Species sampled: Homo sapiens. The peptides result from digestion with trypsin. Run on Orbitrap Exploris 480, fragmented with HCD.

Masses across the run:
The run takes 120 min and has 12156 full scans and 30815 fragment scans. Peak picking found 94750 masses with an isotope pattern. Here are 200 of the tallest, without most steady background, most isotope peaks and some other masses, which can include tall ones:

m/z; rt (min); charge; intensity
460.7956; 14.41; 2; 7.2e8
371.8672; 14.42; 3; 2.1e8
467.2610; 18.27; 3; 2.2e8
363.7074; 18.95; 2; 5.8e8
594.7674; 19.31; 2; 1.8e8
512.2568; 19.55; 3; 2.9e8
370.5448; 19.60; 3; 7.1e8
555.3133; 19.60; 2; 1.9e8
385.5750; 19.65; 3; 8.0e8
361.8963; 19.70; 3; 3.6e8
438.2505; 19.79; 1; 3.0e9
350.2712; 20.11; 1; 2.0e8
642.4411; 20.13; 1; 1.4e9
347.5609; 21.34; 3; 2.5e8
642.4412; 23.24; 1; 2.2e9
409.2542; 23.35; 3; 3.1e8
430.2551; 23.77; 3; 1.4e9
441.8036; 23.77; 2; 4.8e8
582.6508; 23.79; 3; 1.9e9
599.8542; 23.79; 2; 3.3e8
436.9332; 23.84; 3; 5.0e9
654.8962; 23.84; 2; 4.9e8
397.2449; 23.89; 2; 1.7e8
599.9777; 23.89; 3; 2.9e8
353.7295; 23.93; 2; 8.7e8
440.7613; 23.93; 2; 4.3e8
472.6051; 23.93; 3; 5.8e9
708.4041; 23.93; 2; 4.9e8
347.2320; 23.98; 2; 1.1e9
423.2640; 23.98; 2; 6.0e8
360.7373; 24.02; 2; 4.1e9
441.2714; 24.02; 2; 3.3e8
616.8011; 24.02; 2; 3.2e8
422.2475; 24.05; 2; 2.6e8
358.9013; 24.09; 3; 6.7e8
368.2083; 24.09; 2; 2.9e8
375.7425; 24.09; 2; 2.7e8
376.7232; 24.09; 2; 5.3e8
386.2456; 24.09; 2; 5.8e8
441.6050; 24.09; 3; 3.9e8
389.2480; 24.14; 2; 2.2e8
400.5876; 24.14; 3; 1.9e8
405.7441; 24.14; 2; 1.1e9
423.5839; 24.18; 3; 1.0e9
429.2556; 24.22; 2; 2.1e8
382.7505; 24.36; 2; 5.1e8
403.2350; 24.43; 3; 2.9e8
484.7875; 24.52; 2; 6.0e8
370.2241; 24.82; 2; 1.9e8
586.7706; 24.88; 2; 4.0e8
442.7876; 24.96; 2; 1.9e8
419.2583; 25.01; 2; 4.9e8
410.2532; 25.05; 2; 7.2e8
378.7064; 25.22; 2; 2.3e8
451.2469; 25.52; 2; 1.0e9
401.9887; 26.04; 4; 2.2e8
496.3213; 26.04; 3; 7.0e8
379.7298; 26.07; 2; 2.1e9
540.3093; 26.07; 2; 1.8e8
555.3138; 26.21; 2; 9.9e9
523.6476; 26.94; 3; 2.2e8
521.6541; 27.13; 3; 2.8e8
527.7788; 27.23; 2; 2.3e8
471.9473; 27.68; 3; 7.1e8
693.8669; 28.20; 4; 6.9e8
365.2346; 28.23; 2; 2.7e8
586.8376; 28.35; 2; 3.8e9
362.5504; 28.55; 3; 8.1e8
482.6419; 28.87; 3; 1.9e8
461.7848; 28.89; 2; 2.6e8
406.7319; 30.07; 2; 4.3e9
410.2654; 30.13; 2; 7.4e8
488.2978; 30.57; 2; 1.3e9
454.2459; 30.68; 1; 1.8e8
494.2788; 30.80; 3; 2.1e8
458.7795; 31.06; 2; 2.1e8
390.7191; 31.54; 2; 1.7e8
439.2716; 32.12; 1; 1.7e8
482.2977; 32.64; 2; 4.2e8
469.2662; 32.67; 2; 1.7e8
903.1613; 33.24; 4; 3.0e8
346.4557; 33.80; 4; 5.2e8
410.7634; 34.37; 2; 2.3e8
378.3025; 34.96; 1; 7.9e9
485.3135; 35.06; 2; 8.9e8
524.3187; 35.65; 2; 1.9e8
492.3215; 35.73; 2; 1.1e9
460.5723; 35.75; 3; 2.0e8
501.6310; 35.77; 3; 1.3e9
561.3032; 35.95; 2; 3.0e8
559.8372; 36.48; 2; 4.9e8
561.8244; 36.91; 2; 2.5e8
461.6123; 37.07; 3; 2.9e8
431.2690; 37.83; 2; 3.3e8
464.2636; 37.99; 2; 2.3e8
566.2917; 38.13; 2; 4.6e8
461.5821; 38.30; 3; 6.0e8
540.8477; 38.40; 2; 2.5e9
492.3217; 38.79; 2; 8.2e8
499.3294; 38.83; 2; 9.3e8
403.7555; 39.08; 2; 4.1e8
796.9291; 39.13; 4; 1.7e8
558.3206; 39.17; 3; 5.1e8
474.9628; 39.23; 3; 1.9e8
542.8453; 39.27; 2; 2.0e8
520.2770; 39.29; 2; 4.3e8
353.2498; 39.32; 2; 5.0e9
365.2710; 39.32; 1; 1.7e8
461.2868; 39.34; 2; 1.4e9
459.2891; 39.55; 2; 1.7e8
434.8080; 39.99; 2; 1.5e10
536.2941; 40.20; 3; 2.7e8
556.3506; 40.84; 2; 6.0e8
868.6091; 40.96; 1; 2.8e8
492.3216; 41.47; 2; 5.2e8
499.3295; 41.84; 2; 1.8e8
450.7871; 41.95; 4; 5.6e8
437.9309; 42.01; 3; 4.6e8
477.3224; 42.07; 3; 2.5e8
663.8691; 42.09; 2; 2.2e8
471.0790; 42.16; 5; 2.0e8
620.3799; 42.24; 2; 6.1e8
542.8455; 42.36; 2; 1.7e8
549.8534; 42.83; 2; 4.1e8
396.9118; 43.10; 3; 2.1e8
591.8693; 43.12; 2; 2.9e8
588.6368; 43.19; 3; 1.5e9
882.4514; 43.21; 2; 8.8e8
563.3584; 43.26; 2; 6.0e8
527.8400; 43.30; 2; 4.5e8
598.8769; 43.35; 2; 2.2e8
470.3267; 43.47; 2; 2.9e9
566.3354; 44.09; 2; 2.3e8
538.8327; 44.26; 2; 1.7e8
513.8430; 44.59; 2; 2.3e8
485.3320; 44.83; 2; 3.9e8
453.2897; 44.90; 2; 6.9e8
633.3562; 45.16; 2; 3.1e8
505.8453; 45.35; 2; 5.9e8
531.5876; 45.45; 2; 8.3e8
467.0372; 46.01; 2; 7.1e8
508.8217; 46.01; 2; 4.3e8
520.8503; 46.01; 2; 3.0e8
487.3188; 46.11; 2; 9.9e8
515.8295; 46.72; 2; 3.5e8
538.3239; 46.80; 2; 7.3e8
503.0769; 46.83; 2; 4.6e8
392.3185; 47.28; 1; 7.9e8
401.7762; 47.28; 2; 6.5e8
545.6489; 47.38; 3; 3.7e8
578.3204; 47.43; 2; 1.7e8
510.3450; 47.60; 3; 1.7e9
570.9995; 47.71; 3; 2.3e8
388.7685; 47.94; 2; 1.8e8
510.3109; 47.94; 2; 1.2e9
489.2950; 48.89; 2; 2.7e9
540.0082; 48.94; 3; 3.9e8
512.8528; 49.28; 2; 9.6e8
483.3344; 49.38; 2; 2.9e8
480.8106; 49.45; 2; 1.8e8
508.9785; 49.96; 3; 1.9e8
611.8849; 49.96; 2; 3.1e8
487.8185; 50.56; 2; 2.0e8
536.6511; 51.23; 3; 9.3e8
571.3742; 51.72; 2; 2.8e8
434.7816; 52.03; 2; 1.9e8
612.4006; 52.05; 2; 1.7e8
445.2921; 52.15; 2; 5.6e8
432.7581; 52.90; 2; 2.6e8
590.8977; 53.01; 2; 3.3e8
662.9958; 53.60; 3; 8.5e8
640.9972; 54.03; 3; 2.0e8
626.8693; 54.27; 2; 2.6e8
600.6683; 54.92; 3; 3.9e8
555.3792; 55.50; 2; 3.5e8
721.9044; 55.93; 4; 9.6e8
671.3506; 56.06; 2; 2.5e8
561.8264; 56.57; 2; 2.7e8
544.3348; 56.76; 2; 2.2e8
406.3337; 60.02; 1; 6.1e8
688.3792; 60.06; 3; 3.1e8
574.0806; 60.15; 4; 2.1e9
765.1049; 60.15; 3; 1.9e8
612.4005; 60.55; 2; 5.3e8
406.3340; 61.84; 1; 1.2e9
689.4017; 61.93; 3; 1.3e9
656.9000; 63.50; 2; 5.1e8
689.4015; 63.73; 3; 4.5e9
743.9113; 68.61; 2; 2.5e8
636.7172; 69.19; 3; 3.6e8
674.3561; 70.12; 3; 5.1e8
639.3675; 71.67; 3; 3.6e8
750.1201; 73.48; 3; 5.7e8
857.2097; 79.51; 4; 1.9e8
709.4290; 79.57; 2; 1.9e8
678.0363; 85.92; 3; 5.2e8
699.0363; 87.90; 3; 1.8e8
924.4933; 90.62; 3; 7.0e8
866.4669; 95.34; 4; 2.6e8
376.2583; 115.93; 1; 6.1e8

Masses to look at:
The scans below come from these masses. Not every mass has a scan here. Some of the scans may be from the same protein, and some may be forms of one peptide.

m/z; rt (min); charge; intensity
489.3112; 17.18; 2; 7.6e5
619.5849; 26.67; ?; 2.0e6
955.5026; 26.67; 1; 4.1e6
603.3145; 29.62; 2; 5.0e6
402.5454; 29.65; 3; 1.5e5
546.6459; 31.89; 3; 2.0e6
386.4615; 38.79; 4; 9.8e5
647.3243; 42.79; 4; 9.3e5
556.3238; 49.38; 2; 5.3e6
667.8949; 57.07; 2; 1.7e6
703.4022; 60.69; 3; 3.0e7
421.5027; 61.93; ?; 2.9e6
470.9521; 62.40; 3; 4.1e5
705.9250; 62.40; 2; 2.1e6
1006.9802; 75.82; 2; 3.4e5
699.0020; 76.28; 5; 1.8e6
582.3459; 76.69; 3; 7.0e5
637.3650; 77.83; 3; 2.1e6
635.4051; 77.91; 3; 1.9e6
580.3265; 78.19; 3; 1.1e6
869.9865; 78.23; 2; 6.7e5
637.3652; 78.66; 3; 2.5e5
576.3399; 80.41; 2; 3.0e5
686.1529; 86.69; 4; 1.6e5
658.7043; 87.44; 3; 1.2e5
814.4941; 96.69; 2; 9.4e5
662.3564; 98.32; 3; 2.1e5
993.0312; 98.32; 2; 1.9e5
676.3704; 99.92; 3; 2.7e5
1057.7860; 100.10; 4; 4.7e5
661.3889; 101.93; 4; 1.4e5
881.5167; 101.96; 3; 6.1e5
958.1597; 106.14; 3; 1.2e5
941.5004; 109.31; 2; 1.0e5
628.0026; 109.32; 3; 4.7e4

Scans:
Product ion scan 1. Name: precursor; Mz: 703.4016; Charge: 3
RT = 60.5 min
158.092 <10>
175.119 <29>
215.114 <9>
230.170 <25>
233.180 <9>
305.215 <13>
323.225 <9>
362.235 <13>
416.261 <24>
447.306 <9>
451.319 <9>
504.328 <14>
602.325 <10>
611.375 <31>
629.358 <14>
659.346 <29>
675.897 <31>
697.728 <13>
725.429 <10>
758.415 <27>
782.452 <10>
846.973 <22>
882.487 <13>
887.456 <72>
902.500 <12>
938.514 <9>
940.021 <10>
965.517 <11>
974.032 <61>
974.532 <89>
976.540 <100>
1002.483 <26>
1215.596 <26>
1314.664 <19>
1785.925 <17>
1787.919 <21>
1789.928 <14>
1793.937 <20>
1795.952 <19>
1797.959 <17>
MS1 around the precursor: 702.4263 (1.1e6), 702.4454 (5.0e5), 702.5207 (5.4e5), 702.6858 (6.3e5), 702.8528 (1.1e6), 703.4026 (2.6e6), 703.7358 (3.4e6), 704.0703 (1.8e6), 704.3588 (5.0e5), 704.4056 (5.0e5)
Potential peptides:
* (tmtpro)-GK(tmtpro)VNVDEVGGEALGR (99%)
Protein: Hemoglobin subunit beta (HBB, P68871) (or a close relative)
Assigned peaks: 158.09 = y1-NH3 | 175.12 = y1 | 215.11 = y2-NH3 | 305.22 = tag ion | 362.24 = b1 | 416.26 = y4 | 447.31 = b3 2+ | 504.33 = b4 2+ | 602.33 = y6 | 611.38 = b6 2+ | 659.35 = y7 | 675.90 = b7 2+ | 697.73 = precursor-NH3 3+ | 725.43 = b8 2+ | 758.42 = y8 | 782.45 = b10 2+ | 846.97 = b11 2+ | 882.49 = b12 2+ | 887.46 = y9 | 1002.48 = y10 | 1215.60 = y12 | 1314.66 = y13

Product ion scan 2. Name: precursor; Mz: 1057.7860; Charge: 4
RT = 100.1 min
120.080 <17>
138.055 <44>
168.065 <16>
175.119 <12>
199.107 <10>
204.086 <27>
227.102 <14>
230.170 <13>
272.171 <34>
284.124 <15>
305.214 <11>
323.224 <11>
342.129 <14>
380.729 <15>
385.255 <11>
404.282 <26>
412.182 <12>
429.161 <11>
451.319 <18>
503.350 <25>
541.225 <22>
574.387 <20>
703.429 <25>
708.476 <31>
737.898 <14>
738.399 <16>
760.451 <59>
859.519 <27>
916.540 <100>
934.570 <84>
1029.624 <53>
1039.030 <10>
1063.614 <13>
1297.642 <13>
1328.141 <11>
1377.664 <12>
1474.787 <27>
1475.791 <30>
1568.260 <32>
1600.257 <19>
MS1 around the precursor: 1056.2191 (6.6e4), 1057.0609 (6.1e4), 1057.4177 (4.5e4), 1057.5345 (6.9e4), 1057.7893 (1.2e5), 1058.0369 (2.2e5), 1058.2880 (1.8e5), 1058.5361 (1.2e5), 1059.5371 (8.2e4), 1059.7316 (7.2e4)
Potential peptides:
* (tmtpro)-VVAQ(deam)GVGIPEDSIFTM(ox)ADRGEC(cam)VPGEQEPEPILIPR with an M+1 precursor (90%)
Protein: Protein AMBP (AMBP, P02760)
Assigned peaks: 120.08 = immonium F | 175.12 = y1 | 199.11 = internal-PE-CO | 227.10 = internal-PE | 272.17 = y2 | 284.12 = internal-PGE | 305.21 = tag ion | 342.13 = internal-PED | 385.26 = y3 | 404.28 = b1 | 412.18 = internal-PGEQ | 429.16 = internal-PEDS | 503.35 = b2 | 541.23 = internal-PGEQE | 574.39 = b3 | 703.43 = b4 | 708.48 = y6 | 737.90 = y13 2+ | 738.40 = y13 2+ M+1 | 760.45 = b5 | 859.52 = b6 | 916.54 = b7 | 934.57 = y8 | 1029.62 = b8 | 1063.61 = y9 | 1474.79 = y13 | 1475.79 = y13 M+1

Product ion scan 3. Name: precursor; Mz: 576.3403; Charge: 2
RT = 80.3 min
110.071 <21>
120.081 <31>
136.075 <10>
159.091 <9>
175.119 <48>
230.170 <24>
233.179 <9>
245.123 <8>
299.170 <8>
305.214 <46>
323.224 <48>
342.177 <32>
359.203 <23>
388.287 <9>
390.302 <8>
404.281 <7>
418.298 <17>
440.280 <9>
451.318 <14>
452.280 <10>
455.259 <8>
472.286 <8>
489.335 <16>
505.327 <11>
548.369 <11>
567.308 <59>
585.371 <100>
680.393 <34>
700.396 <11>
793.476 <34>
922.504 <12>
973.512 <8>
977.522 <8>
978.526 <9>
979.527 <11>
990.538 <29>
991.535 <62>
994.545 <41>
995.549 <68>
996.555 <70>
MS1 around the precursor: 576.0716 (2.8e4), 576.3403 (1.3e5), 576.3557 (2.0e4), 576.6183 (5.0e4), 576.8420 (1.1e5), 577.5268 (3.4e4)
Potential peptides:
* (tmtpro)-FDILPSR (99%)
Protein: Protein-glutamine gamma-glutamyltransferase E (TGM3, Q08188)
Assigned peaks: 120.08 = immonium F | 175.12 = y1 | 245.12 = y2-NH3 | 305.21 = tag ion | 342.18 = y3-NH3 | 359.20 = y3 | 452.28 = b1 | 455.26 = y4-NH3 | 472.29 = y4 | 567.31 = b2 | 585.37 = y5 | 680.39 = b3 | 700.40 = y6 | 793.48 = b4

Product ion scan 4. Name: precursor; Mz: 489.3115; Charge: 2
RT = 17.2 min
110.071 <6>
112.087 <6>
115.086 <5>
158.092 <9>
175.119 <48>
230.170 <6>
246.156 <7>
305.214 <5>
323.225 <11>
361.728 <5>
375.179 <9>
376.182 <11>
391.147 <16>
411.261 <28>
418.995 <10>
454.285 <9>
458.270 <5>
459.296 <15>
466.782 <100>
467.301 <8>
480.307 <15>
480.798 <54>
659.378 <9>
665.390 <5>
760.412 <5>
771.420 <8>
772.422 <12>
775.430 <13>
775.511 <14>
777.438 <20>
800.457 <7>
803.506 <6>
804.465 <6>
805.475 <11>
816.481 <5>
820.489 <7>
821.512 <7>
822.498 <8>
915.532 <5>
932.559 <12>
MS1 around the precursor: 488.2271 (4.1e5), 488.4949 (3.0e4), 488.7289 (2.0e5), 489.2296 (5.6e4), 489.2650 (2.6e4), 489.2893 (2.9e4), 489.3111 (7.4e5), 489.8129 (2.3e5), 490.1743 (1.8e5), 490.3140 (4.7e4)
Potential peptides: no confident match

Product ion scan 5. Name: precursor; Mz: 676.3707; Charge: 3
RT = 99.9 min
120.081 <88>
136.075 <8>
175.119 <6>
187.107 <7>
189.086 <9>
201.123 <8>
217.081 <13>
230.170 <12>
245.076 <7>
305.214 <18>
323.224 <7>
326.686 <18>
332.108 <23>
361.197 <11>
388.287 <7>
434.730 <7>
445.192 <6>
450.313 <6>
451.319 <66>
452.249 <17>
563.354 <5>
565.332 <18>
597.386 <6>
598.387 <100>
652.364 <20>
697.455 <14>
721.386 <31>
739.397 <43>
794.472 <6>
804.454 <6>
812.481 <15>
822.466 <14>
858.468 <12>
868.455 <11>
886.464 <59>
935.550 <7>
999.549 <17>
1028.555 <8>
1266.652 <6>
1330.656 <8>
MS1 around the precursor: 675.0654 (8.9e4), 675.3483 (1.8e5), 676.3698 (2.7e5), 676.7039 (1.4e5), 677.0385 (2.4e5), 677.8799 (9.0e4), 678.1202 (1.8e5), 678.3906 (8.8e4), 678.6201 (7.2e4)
Potential peptides:
* (tmtpro)-M(ox)LSSFLSEDVFK(tmtpro) (99%)
Protein: Aminopeptidase N (ANPEP, P15144)
Assigned peaks: 120.08 = immonium F | 189.09 = internal-SE-CO | 201.12 = internal-LS | 217.08 = internal-SE | 245.08 = internal-ED | 305.21 = tag ion | 332.11 = internal-SED | 445.19 = internal-LSED | 451.32 = y1 | 452.25 = b1 | 565.33 = b2 | 598.39 = y2 | 652.36 = b3 | 697.46 = y3 | 721.39 = b4-H2O | 739.40 = b4 | 794.47 = y4-H2O | 812.48 = y4 | 822.47 = b5-CH4SO | 858.47 = a5 | 868.46 = b5-H2O | 886.46 = b5 | 935.55 = b6-CH4SO | 999.55 = b6 | 1028.56 = y6 | 1266.65 = b9-CH4SO | 1330.66 = b9

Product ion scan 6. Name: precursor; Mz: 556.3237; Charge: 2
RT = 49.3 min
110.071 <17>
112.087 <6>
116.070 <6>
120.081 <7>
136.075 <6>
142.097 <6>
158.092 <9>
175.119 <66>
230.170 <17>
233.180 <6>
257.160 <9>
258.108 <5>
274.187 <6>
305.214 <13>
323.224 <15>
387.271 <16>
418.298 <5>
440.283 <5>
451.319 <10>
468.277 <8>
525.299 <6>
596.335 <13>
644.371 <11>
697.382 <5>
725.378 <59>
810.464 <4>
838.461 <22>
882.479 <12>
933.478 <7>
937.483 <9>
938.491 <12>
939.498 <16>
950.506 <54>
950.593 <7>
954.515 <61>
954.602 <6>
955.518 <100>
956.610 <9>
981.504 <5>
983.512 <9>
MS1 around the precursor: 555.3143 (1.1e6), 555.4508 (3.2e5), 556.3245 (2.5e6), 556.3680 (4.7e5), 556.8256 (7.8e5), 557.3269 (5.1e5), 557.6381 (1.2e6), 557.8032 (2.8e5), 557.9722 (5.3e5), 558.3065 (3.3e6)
Potential peptides:
* (tmtpro)-YGAEIVR (99%)
Protein: Carbohydrate sulfotransferase 14 (CHST14, Q8NCH0)
Assigned peaks: 112.09 = immonium R-NH3 | 136.08 = immonium Y | 158.09 = y1-NH3 | 175.12 = y1 | 257.16 = y2-NH3 | 258.11 = internal-GAE | 274.19 = y2 | 305.21 = tag ion | 387.27 = y3 | 440.28 = a1 | 468.28 = b1 | 525.30 = b2 | 596.34 = b3 | 644.37 = y6 | 697.38 = a4 | 725.38 = b4 | 810.46 = a5 | 838.46 = b5

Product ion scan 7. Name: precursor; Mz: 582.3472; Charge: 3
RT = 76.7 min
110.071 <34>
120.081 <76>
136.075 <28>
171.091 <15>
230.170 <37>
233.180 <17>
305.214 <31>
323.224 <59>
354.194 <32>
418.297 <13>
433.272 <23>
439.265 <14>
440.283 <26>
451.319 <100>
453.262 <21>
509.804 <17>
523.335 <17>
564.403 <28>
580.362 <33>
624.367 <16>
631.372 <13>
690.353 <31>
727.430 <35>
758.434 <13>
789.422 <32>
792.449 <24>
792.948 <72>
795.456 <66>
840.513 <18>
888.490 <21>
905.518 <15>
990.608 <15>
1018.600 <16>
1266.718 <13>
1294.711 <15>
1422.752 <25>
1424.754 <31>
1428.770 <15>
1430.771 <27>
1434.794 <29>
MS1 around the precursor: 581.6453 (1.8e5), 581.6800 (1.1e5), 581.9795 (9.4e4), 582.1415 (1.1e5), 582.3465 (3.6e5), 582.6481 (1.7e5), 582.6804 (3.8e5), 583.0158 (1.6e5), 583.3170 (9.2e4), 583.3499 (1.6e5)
Potential peptides:
* (tmtpro)-MRDVVLFEK(tmtpro) (99%)
Protein: Plasminogen (PLG, P00747) (or a close relative)
Assigned peaks: 120.08 = immonium F | 305.21 = tag ion | 354.19 = b3 2+ | 451.32 = y1 | 453.26 = b5 2+ | 509.80 = b6 2+ | 580.36 = y2 | 690.35 = b3-NH3 | 727.43 = y3 | 789.42 = b4-NH3 | 840.51 = y4 | 888.49 = b5-NH3 | 905.52 = b5 | 990.61 = a6 | 1018.60 = b6 | 1266.72 = a8 | 1294.71 = b8

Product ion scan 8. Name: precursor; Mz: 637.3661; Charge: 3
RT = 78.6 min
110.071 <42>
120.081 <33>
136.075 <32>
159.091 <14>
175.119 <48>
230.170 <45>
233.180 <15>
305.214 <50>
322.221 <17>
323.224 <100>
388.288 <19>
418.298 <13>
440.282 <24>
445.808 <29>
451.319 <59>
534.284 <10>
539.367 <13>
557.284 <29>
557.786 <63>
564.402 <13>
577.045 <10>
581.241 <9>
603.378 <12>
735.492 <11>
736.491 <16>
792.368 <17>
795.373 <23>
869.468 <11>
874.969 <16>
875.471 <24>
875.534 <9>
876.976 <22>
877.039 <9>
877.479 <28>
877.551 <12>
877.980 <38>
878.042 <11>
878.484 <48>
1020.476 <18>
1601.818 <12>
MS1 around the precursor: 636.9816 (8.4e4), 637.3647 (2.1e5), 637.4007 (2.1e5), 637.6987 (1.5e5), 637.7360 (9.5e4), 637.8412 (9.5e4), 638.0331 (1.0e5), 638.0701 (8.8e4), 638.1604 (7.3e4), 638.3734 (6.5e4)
Potential peptides:
* (tmtpro)-NDEELN(deam)K(tmtpro)LLGR (45%)
Protein: Histone H2A type 1-C (H2AC6, Q93077) (or a close relative), if the peptide is right
Assigned peaks: 175.12 = y1 | 305.21 = tag ion | 445.81 = y5 2+ | 534.28 = b2 | 792.37 = b4 | 1020.48 = b6

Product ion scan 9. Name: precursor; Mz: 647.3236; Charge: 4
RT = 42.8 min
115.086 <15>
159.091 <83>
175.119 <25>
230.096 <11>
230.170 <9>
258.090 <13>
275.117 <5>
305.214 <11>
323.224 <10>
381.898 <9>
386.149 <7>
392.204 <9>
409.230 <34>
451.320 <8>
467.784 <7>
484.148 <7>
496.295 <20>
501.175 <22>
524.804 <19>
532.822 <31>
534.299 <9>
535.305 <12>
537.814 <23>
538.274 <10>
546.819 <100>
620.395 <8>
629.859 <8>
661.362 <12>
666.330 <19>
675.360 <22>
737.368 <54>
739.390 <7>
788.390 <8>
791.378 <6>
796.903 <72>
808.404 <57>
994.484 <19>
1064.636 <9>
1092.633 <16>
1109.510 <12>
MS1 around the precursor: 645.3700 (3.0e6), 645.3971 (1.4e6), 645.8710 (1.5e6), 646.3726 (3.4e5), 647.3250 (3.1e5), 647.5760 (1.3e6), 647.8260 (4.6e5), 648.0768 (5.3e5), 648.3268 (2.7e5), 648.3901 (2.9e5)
Potential peptides:
* (tmtpro)-RATTVTGTPC(cam)QDWAAQEPHR (99%)
Protein: Plasminogen (PLG, P00747)
Assigned peaks: 159.09 = immonium W | 175.12 = y1 | 230.10 = internal-PC(cam)-CO | 258.09 = internal-PC(cam) | 305.21 = tag ion | 386.15 = internal-PC(cam)Q | 392.20 = y3-NH3 | 409.23 = y3 | 467.78 = b6 2+ | 496.30 = b7 2+ | 501.18 = internal-PC(cam)QD | 537.81 = b8-H2O 2+ | 538.27 = y4 | 546.82 = b8 2+ | 666.33 = y5 | 675.36 = b10 2+ | 737.37 = y6 | 739.39 = b11 2+ | 788.39 = b12-NH3 2+ | 791.38 = y7-NH3 | 796.90 = b12 2+ | 808.40 = y7 | 994.48 = y8 | 1064.64 = a8 | 1092.63 = b8 | 1109.51 = y9

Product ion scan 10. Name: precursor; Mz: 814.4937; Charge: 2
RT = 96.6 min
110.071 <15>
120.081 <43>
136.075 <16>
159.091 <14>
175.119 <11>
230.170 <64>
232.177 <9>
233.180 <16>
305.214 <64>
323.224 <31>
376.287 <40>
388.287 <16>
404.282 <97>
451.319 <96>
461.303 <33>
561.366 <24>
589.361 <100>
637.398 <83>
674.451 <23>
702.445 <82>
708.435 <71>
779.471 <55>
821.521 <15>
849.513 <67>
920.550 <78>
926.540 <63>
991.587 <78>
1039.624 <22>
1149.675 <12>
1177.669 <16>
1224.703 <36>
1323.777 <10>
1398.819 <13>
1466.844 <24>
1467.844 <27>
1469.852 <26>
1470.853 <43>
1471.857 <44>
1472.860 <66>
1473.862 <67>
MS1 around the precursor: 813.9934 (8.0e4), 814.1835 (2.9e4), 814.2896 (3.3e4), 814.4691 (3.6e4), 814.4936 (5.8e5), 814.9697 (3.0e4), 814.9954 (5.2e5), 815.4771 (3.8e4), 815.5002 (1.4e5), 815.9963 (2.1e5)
Potential peptides:
* (tmtpro)-VGQIFAAWK(tmtpro) (70%)
* (tmtpro)-VGQLFAAWK(tmtpro) (30%)
Protein: Hyaluronan and proteoglycan link protein 1 (HAPLN1, P10915) (or a close relative)
Assigned peaks (first sequence): 120.08 = immonium F | 159.09 = immonium W | 305.21 = tag ion | 376.29 = a1 | 404.28 = b1 | 451.32 = y1 | 461.30 = b2 | 561.37 = a3 | 589.36 = b3 | 637.40 = y2 | 674.45 = a4 | 702.45 = b4 | 708.44 = y3 | 779.47 = y4 | 821.52 = a5 | 849.51 = b5 | 920.55 = b6 | 926.54 = y5 | 991.59 = b7 | 1039.62 = y6 | 1149.68 = a8 | 1177.67 = b8 | 1224.70 = y8

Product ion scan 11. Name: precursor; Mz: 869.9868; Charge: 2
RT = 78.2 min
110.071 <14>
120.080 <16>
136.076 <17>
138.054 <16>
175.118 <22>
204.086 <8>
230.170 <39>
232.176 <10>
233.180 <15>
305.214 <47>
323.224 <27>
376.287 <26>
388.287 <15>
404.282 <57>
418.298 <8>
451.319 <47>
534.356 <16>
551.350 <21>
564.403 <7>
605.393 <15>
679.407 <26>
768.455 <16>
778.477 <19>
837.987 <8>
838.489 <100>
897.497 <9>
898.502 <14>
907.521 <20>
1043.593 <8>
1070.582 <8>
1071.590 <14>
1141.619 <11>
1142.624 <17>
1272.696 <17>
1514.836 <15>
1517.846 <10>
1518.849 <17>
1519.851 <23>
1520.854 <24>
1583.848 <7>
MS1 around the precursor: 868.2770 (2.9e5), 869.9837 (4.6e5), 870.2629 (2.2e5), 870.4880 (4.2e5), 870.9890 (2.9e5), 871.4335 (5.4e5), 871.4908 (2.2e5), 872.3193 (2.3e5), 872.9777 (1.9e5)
Potential peptides:
* (tmtpro)-VFQVEYAM(ox)K(tmtpro) (99%)
Protein: Proteasome subunit alpha type-3 (PSMA3, P25788)
Assigned peaks: 120.08 = immonium F | 136.08 = immonium Y | 305.21 = tag ion | 376.29 = a1 | 404.28 = b1 | 451.32 = y1 | 534.36 = y2-CH4SO | 551.35 = b2 | 605.39 = y3-CH4SO | 679.41 = b3 | 768.46 = y4-CH4SO | 778.48 = b4 | 837.99 = precursor-CH4SO 2+ | 897.50 = y5-CH4SO | 907.52 = b5 | 1070.58 = b6 | 1141.62 = b7

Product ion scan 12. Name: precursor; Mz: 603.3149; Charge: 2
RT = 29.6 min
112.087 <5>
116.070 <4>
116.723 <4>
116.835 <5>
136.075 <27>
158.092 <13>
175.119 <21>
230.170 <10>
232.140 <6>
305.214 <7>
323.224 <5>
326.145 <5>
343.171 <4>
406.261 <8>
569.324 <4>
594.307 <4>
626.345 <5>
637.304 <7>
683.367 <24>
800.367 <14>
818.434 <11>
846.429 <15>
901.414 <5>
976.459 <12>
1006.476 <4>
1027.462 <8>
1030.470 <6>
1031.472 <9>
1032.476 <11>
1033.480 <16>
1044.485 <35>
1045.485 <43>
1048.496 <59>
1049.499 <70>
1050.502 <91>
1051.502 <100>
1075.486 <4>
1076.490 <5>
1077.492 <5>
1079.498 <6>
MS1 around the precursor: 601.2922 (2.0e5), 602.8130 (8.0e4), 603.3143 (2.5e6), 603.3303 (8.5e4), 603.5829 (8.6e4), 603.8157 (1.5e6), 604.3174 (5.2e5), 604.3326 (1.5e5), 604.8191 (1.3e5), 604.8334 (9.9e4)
Potential peptides:
* (tmtpro)-TYGGYQGR (99%)
Protein: Hyaluronan and proteoglycan link protein 1 (HAPLN1, P10915)
Assigned peaks: 112.09 = immonium R-NH3 | 136.08 = immonium Y | 158.09 = y1-NH3 | 175.12 = y1 | 232.14 = y2 | 305.21 = tag ion | 343.17 = y3-NH3 | 406.26 = b1 | 569.32 = b2 | 594.31 = precursor-H2O 2+ | 626.35 = b3 | 637.30 = y6 | 683.37 = b4 | 800.37 = y7 | 818.43 = a5 | 846.43 = b5

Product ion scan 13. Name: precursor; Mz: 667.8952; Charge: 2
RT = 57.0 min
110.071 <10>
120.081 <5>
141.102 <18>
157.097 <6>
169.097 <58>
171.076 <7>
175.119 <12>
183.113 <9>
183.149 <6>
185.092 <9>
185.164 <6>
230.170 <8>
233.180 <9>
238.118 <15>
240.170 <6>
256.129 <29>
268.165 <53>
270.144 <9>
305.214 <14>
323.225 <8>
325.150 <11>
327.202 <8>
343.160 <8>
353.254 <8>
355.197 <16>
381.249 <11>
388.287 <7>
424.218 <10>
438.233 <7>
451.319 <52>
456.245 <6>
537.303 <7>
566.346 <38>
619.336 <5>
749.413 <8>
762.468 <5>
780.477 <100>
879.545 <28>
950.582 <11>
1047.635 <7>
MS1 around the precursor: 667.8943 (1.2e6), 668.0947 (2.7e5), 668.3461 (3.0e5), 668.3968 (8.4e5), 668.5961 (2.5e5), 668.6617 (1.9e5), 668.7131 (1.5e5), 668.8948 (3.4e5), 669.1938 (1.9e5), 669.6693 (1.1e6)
Potential peptides:
* LSSPAVITDK(tmtpro) (99%)
Protein: Plasminogen (PLG, P00747)
Assigned peaks: 141.10 = internal-PA-CO | 157.10 = internal-SP-CO | 169.10 = internal-PA | 183.11 = b2-H2O | 185.09 = internal-SP | 238.12 = internal-SPA-H2O | 256.13 = internal-SPA | 268.17 = internal-PAV | 270.14 = b3-H2O | 305.21 = tag ion | 343.16 = internal-SSPA | 355.20 = internal-SPAV | 381.25 = internal-PAVI | 438.23 = b5-H2O | 451.32 = y1 | 456.25 = b5 | 537.30 = b6-H2O | 566.35 = y2 | 762.47 = y4-H2O | 780.48 = y4 | 879.55 = y5 | 950.58 = y6 | 1047.64 = y7

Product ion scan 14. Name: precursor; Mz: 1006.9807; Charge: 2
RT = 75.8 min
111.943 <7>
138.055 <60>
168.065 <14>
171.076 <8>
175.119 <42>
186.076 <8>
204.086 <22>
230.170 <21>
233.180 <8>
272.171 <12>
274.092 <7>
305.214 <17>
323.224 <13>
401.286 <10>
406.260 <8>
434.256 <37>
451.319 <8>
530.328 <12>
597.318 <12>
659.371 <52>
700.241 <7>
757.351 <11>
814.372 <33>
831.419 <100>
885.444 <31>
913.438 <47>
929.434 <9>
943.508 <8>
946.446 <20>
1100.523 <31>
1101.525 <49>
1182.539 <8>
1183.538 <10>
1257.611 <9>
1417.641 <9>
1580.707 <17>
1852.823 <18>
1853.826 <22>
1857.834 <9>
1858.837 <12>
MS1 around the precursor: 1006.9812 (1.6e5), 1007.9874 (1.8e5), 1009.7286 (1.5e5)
Potential peptides:
* (tmtpro)-EYC(cam)GVPGDGDEELLR (99%)
Protein: Protein AMBP (AMBP, P02760)
Assigned peaks: 175.12 = y1 | 305.21 = tag ion | 401.29 = y3 | 406.26 = a1 | 434.26 = b1 | 530.33 = y4 | 597.32 = b2 | 659.37 = y5 | 757.35 = b3 | 814.37 = b4 | 831.42 = y7 | 885.44 = a5 | 913.44 = b5 | 946.45 = y8 | 1100.52 = y10 | 1182.54 = b8 | 1183.54 = b8 M+1

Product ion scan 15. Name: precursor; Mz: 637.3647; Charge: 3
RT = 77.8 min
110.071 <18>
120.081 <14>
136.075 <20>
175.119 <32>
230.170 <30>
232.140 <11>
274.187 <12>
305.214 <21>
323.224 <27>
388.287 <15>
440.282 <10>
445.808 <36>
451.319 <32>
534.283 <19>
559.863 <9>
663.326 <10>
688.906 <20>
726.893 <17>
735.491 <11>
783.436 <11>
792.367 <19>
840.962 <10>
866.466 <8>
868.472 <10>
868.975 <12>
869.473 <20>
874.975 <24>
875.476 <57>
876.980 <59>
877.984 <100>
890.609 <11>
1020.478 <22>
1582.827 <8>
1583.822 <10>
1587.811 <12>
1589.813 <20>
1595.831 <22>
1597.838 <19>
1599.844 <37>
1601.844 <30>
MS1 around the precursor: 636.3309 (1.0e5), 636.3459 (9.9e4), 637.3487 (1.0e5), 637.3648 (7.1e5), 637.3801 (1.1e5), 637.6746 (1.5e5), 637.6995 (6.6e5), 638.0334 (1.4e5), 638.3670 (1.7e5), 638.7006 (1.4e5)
Potential peptides:
* (tmtpro)-NDEELN(deam)K(tmtpro)LLGR (99%)
Protein: Histone H2A type 1-C (H2AC6, Q93077) (or a close relative)
Assigned peaks: 175.12 = y1 | 232.14 = y2 | 305.21 = tag ion | 445.81 = y5 2+ | 534.28 = b2 | 559.86 = y7 2+ | 663.33 = b3 | 688.91 = y9 2+ | 726.89 = b7 2+ | 783.44 = b8 2+ | 792.37 = b4 | 890.61 = y5 | 1020.48 = b6

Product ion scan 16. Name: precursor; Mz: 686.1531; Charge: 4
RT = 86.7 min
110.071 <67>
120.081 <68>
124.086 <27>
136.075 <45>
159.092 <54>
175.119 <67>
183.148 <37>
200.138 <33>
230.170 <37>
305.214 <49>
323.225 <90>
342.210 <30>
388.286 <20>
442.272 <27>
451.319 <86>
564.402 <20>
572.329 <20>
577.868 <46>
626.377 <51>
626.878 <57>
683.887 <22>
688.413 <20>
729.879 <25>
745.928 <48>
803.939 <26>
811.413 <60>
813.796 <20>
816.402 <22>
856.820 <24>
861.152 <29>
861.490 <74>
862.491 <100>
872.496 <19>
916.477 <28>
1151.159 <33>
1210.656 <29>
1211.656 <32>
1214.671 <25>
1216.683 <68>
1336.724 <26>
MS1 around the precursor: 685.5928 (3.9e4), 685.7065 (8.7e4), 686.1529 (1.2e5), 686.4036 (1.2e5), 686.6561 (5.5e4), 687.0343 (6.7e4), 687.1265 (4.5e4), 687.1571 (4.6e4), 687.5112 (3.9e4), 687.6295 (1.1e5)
Potential peptides:
* (tmtpro)-HLQLAIRN(deam)DEELNK(tmtpro)LLGR (50%)
Protein: Histone H2A type 1-C (H2AC6, Q93077) (or a close relative), if the peptide is right
Assigned peaks: 110.07 = immonium H | 175.12 = y1 | 305.21 = tag ion | 342.21 = b3 2+ | 442.27 = b1 | 626.38 = b8 2+ | 626.88 = b8 2+ M+1 | 683.89 = b9 2+ | 688.41 = y9 2+ | 745.93 = y10 2+

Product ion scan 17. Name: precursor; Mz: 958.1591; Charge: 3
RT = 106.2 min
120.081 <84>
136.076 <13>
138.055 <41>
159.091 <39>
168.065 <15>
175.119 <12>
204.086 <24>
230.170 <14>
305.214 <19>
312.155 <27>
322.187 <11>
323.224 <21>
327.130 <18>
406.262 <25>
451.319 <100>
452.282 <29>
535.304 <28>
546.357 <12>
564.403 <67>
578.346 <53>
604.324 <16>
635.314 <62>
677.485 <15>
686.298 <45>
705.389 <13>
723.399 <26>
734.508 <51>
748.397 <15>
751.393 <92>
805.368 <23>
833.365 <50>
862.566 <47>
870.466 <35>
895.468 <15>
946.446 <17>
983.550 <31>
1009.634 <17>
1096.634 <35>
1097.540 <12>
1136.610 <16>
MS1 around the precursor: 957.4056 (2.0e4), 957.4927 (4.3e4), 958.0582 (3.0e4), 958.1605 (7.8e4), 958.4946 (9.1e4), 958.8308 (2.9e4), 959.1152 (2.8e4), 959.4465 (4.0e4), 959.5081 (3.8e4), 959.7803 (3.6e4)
Potential peptides:
* (tmtpro)-TEC(triox)FITGWGETQGTFGAGLLK(tmtpro) (90%)
Protein: Plasminogen (PLG, P00747)
Assigned peaks: 120.08 = immonium F | 159.09 = immonium W | 305.21 = tag ion | 406.26 = b1 | 451.32 = y1 | 535.30 = b2 | 564.40 = y2 | 677.49 = y3 | 686.30 = b3 | 734.51 = y4 | 805.37 = a4 | 833.37 = b4 | 862.57 = y6 | 946.45 = b5 | 1009.63 = y7

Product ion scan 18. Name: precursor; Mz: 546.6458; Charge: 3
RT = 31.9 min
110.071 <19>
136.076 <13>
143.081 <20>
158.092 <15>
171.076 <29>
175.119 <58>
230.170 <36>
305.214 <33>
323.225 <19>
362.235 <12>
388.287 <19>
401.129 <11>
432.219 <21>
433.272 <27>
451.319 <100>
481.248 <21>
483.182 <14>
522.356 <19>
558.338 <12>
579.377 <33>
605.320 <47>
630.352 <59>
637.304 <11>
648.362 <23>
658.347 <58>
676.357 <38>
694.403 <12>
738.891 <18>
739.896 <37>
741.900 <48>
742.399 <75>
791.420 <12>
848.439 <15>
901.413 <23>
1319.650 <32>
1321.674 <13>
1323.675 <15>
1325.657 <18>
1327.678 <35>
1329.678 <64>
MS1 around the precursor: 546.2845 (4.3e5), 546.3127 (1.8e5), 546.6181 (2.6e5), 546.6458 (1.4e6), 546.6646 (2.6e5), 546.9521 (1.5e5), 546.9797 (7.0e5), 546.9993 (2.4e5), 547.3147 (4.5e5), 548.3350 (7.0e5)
Potential peptides:
* (tmtpro)-K(tmtpro)TYGGYQGR (90%)
Protein: Hyaluronan and proteoglycan link protein 1 (HAPLN1, P10915)
Assigned peaks: 136.08 = immonium Y | 158.09 = y1-NH3 | 175.12 = y1 | 305.21 = tag ion | 558.34 = b5 2+ | 637.30 = y6 | 901.41 = y8

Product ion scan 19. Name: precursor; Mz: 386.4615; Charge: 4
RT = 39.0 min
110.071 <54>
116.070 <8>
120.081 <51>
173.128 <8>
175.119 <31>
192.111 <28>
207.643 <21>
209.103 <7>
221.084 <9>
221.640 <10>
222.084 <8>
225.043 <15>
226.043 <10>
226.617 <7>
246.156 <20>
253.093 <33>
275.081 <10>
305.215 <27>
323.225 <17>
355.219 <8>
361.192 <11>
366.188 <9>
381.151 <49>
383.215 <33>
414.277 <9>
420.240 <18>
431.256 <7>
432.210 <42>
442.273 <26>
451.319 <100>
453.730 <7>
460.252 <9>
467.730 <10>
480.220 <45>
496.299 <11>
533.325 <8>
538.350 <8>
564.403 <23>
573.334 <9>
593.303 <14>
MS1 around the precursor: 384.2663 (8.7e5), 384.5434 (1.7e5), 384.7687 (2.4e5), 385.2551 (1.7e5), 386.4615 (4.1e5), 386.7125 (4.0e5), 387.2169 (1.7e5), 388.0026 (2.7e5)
Potential peptides:
* (tmtpro)-HFC(cam)GGALIHAR (99%)
Protein: Azurocidin (AZU1, P20160)
Assigned peaks: 110.07 = immonium H | 120.08 = immonium F | 175.12 = y1 | 192.11 = y3 2+ | 209.10 = internal-HA | 221.64 = b1 2+ | 246.16 = y2 | 275.08 = internal-C(cam)GG | 305.22 = tag ion | 366.19 = y3-NH3 | 383.22 = y3 | 414.28 = a1 | 432.21 = b5 2+ | 442.27 = b1 | 467.73 = b6 2+ | 496.30 = y4

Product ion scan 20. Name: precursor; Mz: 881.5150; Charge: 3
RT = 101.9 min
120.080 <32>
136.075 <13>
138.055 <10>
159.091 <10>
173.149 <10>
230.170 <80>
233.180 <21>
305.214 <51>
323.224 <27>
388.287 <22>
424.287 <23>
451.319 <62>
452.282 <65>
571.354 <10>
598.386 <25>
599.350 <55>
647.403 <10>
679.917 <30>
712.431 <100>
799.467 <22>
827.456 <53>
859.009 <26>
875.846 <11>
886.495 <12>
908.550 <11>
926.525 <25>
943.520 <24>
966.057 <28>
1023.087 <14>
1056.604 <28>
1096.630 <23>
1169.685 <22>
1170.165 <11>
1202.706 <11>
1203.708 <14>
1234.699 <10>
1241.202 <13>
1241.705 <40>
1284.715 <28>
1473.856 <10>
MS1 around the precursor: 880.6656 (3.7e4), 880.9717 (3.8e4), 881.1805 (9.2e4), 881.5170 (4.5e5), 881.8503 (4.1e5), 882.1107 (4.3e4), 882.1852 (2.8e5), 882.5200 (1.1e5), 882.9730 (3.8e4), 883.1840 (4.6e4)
Potential peptides:
* (tmtpro)-FFLSSGLIDK(tmtpro)VDNFK(tmtpro) (99%)
Protein: Transmembrane protein 43 (TMEM43, Q9BTV4)
Assigned peaks: 120.08 = immonium F | 305.21 = tag ion | 424.29 = a1 | 451.32 = y1 | 452.28 = b1 | 571.35 = a2 | 598.39 = y2 | 599.35 = b2 | 647.40 = internal-DK(tmtpro)V | 679.92 = y6 2+ | 712.43 = b3 | 799.47 = b4 | 827.46 = y4 | 859.01 = b10 2+ | 875.85 = precursor-NH3 3+ | 886.50 = b5 | 908.55 = b11 2+ | 926.53 = y5 | 943.52 = b6 | 966.06 = b12 2+ | 1023.09 = b13 2+ | 1056.60 = b7 | 1169.69 = b8 | 1284.72 = b9 | 1473.86 = y7

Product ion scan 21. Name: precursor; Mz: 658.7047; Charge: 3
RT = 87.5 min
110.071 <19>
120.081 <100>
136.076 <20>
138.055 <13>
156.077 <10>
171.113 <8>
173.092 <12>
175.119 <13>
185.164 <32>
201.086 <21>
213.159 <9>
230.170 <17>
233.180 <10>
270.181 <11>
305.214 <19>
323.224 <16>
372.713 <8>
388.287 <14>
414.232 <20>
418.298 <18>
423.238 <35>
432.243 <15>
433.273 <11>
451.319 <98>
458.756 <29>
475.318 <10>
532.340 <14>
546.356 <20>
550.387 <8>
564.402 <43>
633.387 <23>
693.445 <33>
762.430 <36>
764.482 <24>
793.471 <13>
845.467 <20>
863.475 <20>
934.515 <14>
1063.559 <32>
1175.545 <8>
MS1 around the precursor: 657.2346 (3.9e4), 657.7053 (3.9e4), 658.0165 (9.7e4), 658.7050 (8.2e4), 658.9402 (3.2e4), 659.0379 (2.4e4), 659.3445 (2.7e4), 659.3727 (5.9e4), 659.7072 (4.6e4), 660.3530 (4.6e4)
Potential peptides:
* (tmtpro)-GLGTETAEFAELK(tmtpro) (99%)
Protein: CAP-Gly domain-containing linker protein 1 (CLIP1, P30622)
Assigned peaks: 120.08 = immonium F | 171.11 = internal-LG | 173.09 = internal-TA | 201.09 = internal-AE | 305.21 = tag ion | 451.32 = y1 | 475.32 = b2 | 532.34 = b3 | 564.40 = y2 | 633.39 = b4 | 693.45 = y3 | 762.43 = b5 | 764.48 = y4 | 845.47 = b6-H2O | 863.48 = b6 | 934.52 = b7 | 1063.56 = b8

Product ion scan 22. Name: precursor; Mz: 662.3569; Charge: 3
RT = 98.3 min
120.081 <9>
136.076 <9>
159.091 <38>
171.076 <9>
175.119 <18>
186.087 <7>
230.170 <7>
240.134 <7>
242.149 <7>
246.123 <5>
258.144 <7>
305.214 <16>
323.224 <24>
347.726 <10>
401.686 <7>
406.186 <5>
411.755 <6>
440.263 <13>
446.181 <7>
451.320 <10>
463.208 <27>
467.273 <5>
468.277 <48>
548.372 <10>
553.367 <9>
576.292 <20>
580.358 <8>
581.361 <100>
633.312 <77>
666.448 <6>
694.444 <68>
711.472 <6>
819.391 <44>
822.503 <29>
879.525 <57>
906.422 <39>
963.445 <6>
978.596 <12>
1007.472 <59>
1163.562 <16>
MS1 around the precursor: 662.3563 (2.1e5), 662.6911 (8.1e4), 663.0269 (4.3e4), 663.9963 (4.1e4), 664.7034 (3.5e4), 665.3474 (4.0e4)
Potential peptides:
* (tmtpro)-YILQGVTSWGLGC(cam)AR (99%)
Protein: Plasminogen (PLG, P00747) (or a close relative)
Assigned peaks: 136.08 = immonium Y | 159.09 = immonium W | 175.12 = y1 | 186.09 = internal-QG | 240.13 = internal-GVT-H2O | 242.15 = internal-LQ | 258.14 = internal-GVT | 305.21 = tag ion | 401.69 = y7-NH3 2+ | 406.19 = y3 | 446.18 = y4-NH3 | 463.21 = y4 | 468.28 = b1 | 553.37 = a2 | 576.29 = y5 | 581.36 = b2 | 633.31 = y6 | 666.45 = a3 | 694.44 = b3 | 819.39 = y7 | 822.50 = b4 | 879.53 = b5 | 906.42 = y8 | 978.60 = b6 | 1007.47 = y9 | 1163.56 = y11

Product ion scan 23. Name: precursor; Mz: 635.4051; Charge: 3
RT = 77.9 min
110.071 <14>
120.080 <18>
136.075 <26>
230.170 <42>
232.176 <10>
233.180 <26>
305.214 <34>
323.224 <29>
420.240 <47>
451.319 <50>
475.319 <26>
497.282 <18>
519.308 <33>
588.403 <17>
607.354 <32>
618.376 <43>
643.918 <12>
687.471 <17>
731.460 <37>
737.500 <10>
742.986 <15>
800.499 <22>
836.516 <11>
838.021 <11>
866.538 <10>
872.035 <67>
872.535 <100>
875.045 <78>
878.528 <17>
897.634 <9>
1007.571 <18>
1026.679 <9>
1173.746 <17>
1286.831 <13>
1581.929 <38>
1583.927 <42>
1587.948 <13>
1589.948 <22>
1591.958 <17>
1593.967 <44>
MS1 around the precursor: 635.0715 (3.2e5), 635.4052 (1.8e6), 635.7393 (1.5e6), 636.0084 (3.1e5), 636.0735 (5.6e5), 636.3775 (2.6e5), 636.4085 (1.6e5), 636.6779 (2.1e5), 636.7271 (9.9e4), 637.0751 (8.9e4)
Potential peptides:
* (tmtpro)-DVVLFE(me)K(tmtpro)K(tmtpro) (90%)
Protein: Plasminogen (PLG, P00747)
Assigned peaks: 120.08 = immonium F | 305.21 = tag ion | 420.24 = b1 | 451.32 = y1 | 519.31 = b2 | 618.38 = b3 | 643.92 = y5 2+ | 731.46 = b4 | 742.99 = y7 2+ | 836.52 = internal-LFE(me)K(tmtpro) | 878.53 = b5 | 1026.68 = y3 | 1173.75 = y4 | 1286.83 = y5

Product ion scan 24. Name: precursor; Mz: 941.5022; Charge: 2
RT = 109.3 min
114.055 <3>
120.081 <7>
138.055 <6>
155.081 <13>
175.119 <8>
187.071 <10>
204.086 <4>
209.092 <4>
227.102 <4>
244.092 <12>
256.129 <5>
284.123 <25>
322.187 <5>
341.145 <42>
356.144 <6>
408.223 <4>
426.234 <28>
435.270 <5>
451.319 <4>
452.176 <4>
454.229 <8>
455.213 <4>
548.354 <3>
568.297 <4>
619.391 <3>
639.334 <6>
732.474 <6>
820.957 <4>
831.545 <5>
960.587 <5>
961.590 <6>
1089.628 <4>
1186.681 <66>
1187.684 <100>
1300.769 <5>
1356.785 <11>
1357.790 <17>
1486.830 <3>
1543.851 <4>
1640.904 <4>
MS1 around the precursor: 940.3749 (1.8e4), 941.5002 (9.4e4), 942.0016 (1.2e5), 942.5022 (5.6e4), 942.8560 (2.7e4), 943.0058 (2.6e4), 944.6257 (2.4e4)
Potential peptides:
* (ac)-AEPGEGLPEEVLALIFR (99%)
Protein: F-box/LRR-repeat protein 8 (FBXL8, Q96CD0)
Assigned peaks: 114.06 = b1 | 120.08 = immonium F | 175.12 = y1 | 244.09 = internal-GEG | 284.12 = internal-EPG | 322.19 = y2 | 341.15 = internal-PGEG | 356.14 = internal-PEE | 435.27 = y3 | 454.23 = internal-PGEGL | 455.21 = internal-PEEV | 548.35 = y4 | 568.30 = internal-PEEVL | 619.39 = y5 | 639.33 = internal-PEEVLA | 732.47 = y6 | 831.55 = y7 | 960.59 = y8 | 961.59 = y8 M+1 | 1089.63 = y9 | 1186.68 = y10 | 1356.79 = y12 | 1357.79 = y12 M+1

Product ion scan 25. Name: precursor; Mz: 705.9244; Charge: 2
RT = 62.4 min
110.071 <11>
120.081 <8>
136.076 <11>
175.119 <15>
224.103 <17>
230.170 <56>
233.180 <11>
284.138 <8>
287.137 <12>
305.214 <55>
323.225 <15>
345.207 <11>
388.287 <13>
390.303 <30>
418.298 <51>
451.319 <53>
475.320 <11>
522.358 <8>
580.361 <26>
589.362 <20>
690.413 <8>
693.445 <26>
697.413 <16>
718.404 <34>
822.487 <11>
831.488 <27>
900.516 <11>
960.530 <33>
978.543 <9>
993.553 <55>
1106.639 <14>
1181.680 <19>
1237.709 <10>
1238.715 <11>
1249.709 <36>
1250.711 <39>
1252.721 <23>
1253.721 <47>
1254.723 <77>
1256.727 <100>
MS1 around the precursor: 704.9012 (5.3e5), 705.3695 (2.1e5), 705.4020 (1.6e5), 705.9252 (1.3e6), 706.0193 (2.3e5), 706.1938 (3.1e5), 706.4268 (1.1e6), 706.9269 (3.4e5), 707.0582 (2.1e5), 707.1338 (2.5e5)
Potential peptides:
* (tmtpro)-IGNELEK(tmtpro) (99%)
Protein: Tight junction protein 2 (TJP2, Q9UDY2)
Assigned peaks: 305.21 = tag ion | 390.30 = a1 | 418.30 = b1 | 451.32 = y1 | 475.32 = b2 | 580.36 = y2 | 589.36 = b3 | 690.41 = a4 | 693.45 = y3 | 697.41 = precursor-NH3 2+ | 718.40 = b4 | 822.49 = y4 | 831.49 = b5 | 960.53 = b6 | 993.55 = y6

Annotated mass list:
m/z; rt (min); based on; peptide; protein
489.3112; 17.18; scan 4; no label; -
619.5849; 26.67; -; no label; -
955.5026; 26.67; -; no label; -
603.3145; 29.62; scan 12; (tmtpro)-TYGGYQGR; HAPLN1
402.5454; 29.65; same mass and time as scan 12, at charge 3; (tmtpro)-TYGGYQGR; HAPLN1
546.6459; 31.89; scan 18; (tmtpro)-K(tmtpro)TYGGYQGR; HAPLN1
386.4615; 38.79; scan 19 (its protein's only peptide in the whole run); (tmtpro)-HFC(cam)GGALIHAR; AZU1 (rests on one peptide)
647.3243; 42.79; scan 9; (tmtpro)-RATTVTGTPC(cam)QDWAAQEPHR; PLG
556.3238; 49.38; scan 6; (tmtpro)-YGAEIVR; CHST14
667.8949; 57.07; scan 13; LSSPAVITDK(tmtpro); PLG
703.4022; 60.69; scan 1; (tmtpro)-GK(tmtpro)VNVDEVGGEALGR; HBB (or a close relative)
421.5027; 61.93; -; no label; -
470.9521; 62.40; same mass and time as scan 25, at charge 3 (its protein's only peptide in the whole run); (tmtpro)-IGNELEK(tmtpro); TJP2 (rests on one peptide)
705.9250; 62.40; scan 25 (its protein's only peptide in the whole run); (tmtpro)-IGNELEK(tmtpro); TJP2 (rests on one peptide)
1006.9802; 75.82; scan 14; (tmtpro)-EYC(cam)GVPGDGDEELLR; AMBP
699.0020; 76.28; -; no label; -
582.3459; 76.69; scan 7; (tmtpro)-MRDVVLFEK(tmtpro); PLG (or a close relative)
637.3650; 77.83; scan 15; (tmtpro)-NDEELN(deam)K(tmtpro)LLGR; H2AC6 (or a close relative)
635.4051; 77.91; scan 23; (tmtpro)-DVVLFE(me)K(tmtpro)K(tmtpro); PLG
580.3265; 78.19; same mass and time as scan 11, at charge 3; (tmtpro)-VFQVEYAM(ox)K(tmtpro); PSMA3
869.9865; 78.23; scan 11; (tmtpro)-VFQVEYAM(ox)K(tmtpro); PSMA3
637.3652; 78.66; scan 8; (tmtpro)-NDEELN(deam)K(tmtpro)LLGR (only a guess); H2AC6 (or a close relative), if the peptide is right
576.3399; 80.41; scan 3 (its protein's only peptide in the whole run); (tmtpro)-FDILPSR; TGM3 (rests on one peptide)
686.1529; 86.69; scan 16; (tmtpro)-HLQLAIRN(deam)DEELNK(tmtpro)LLGR (uncertain); H2AC6 (or a close relative), if the peptide is right
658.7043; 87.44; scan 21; (tmtpro)-GLGTETAEFAELK(tmtpro); CLIP1
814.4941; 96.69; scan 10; (tmtpro)-VGQIFAAWK(tmtpro) (I or L uncertain); HAPLN1 (or a close relative)
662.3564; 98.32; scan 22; (tmtpro)-YILQGVTSWGLGC(cam)AR; PLG (or a close relative)
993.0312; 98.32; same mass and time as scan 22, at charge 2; (tmtpro)-YILQGVTSWGLGC(cam)AR; PLG (or a close relative)
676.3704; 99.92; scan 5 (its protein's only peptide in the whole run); (tmtpro)-M(ox)LSSFLSEDVFK(tmtpro); ANPEP (rests on one peptide)
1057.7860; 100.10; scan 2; (tmtpro)-VVAQ(deam)GVGIPEDSIFTM(ox)ADRGEC(cam)VPGEQEPEPILIPR with an M+1 precursor; AMBP
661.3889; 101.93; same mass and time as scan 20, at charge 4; (tmtpro)-FFLSSGLIDK(tmtpro)VDNFK(tmtpro); TMEM43
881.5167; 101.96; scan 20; (tmtpro)-FFLSSGLIDK(tmtpro)VDNFK(tmtpro); TMEM43
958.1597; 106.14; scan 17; (tmtpro)-TEC(triox)FITGWGETQGTFGAGLLK(tmtpro); PLG
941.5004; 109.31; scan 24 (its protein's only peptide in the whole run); (ac)-AEPGEGLPEEVLALIFR; FBXL8 (rests on one peptide)
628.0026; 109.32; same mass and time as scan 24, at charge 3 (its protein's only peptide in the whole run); (ac)-AEPGEGLPEEVLALIFR; FBXL8 (rests on one peptide)

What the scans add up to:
- Scans 2 and 14: 2 peptides of Protein AMBP (AMBP, P02760). These scans cover residues 167-202 and 335-349 of its 352 residues.
- Scans 7, 9, 13, 17, 22 and 23: 6 peptides of Plasminogen (PLG, P00747). These scans cover residues 88-97, 493-512, 671-680, 697-717 and 772-786 of its 810 residues. 2 of the peptides could also come from a close relative.
- Scans 10, 12 and 18: 3 peptides of Hyaluronan and proteoglycan link protein 1 (HAPLN1, P10915). These scans cover residues 103-111 and 289-297 of its 354 residues. 1 of the peptides could also come from a close relative.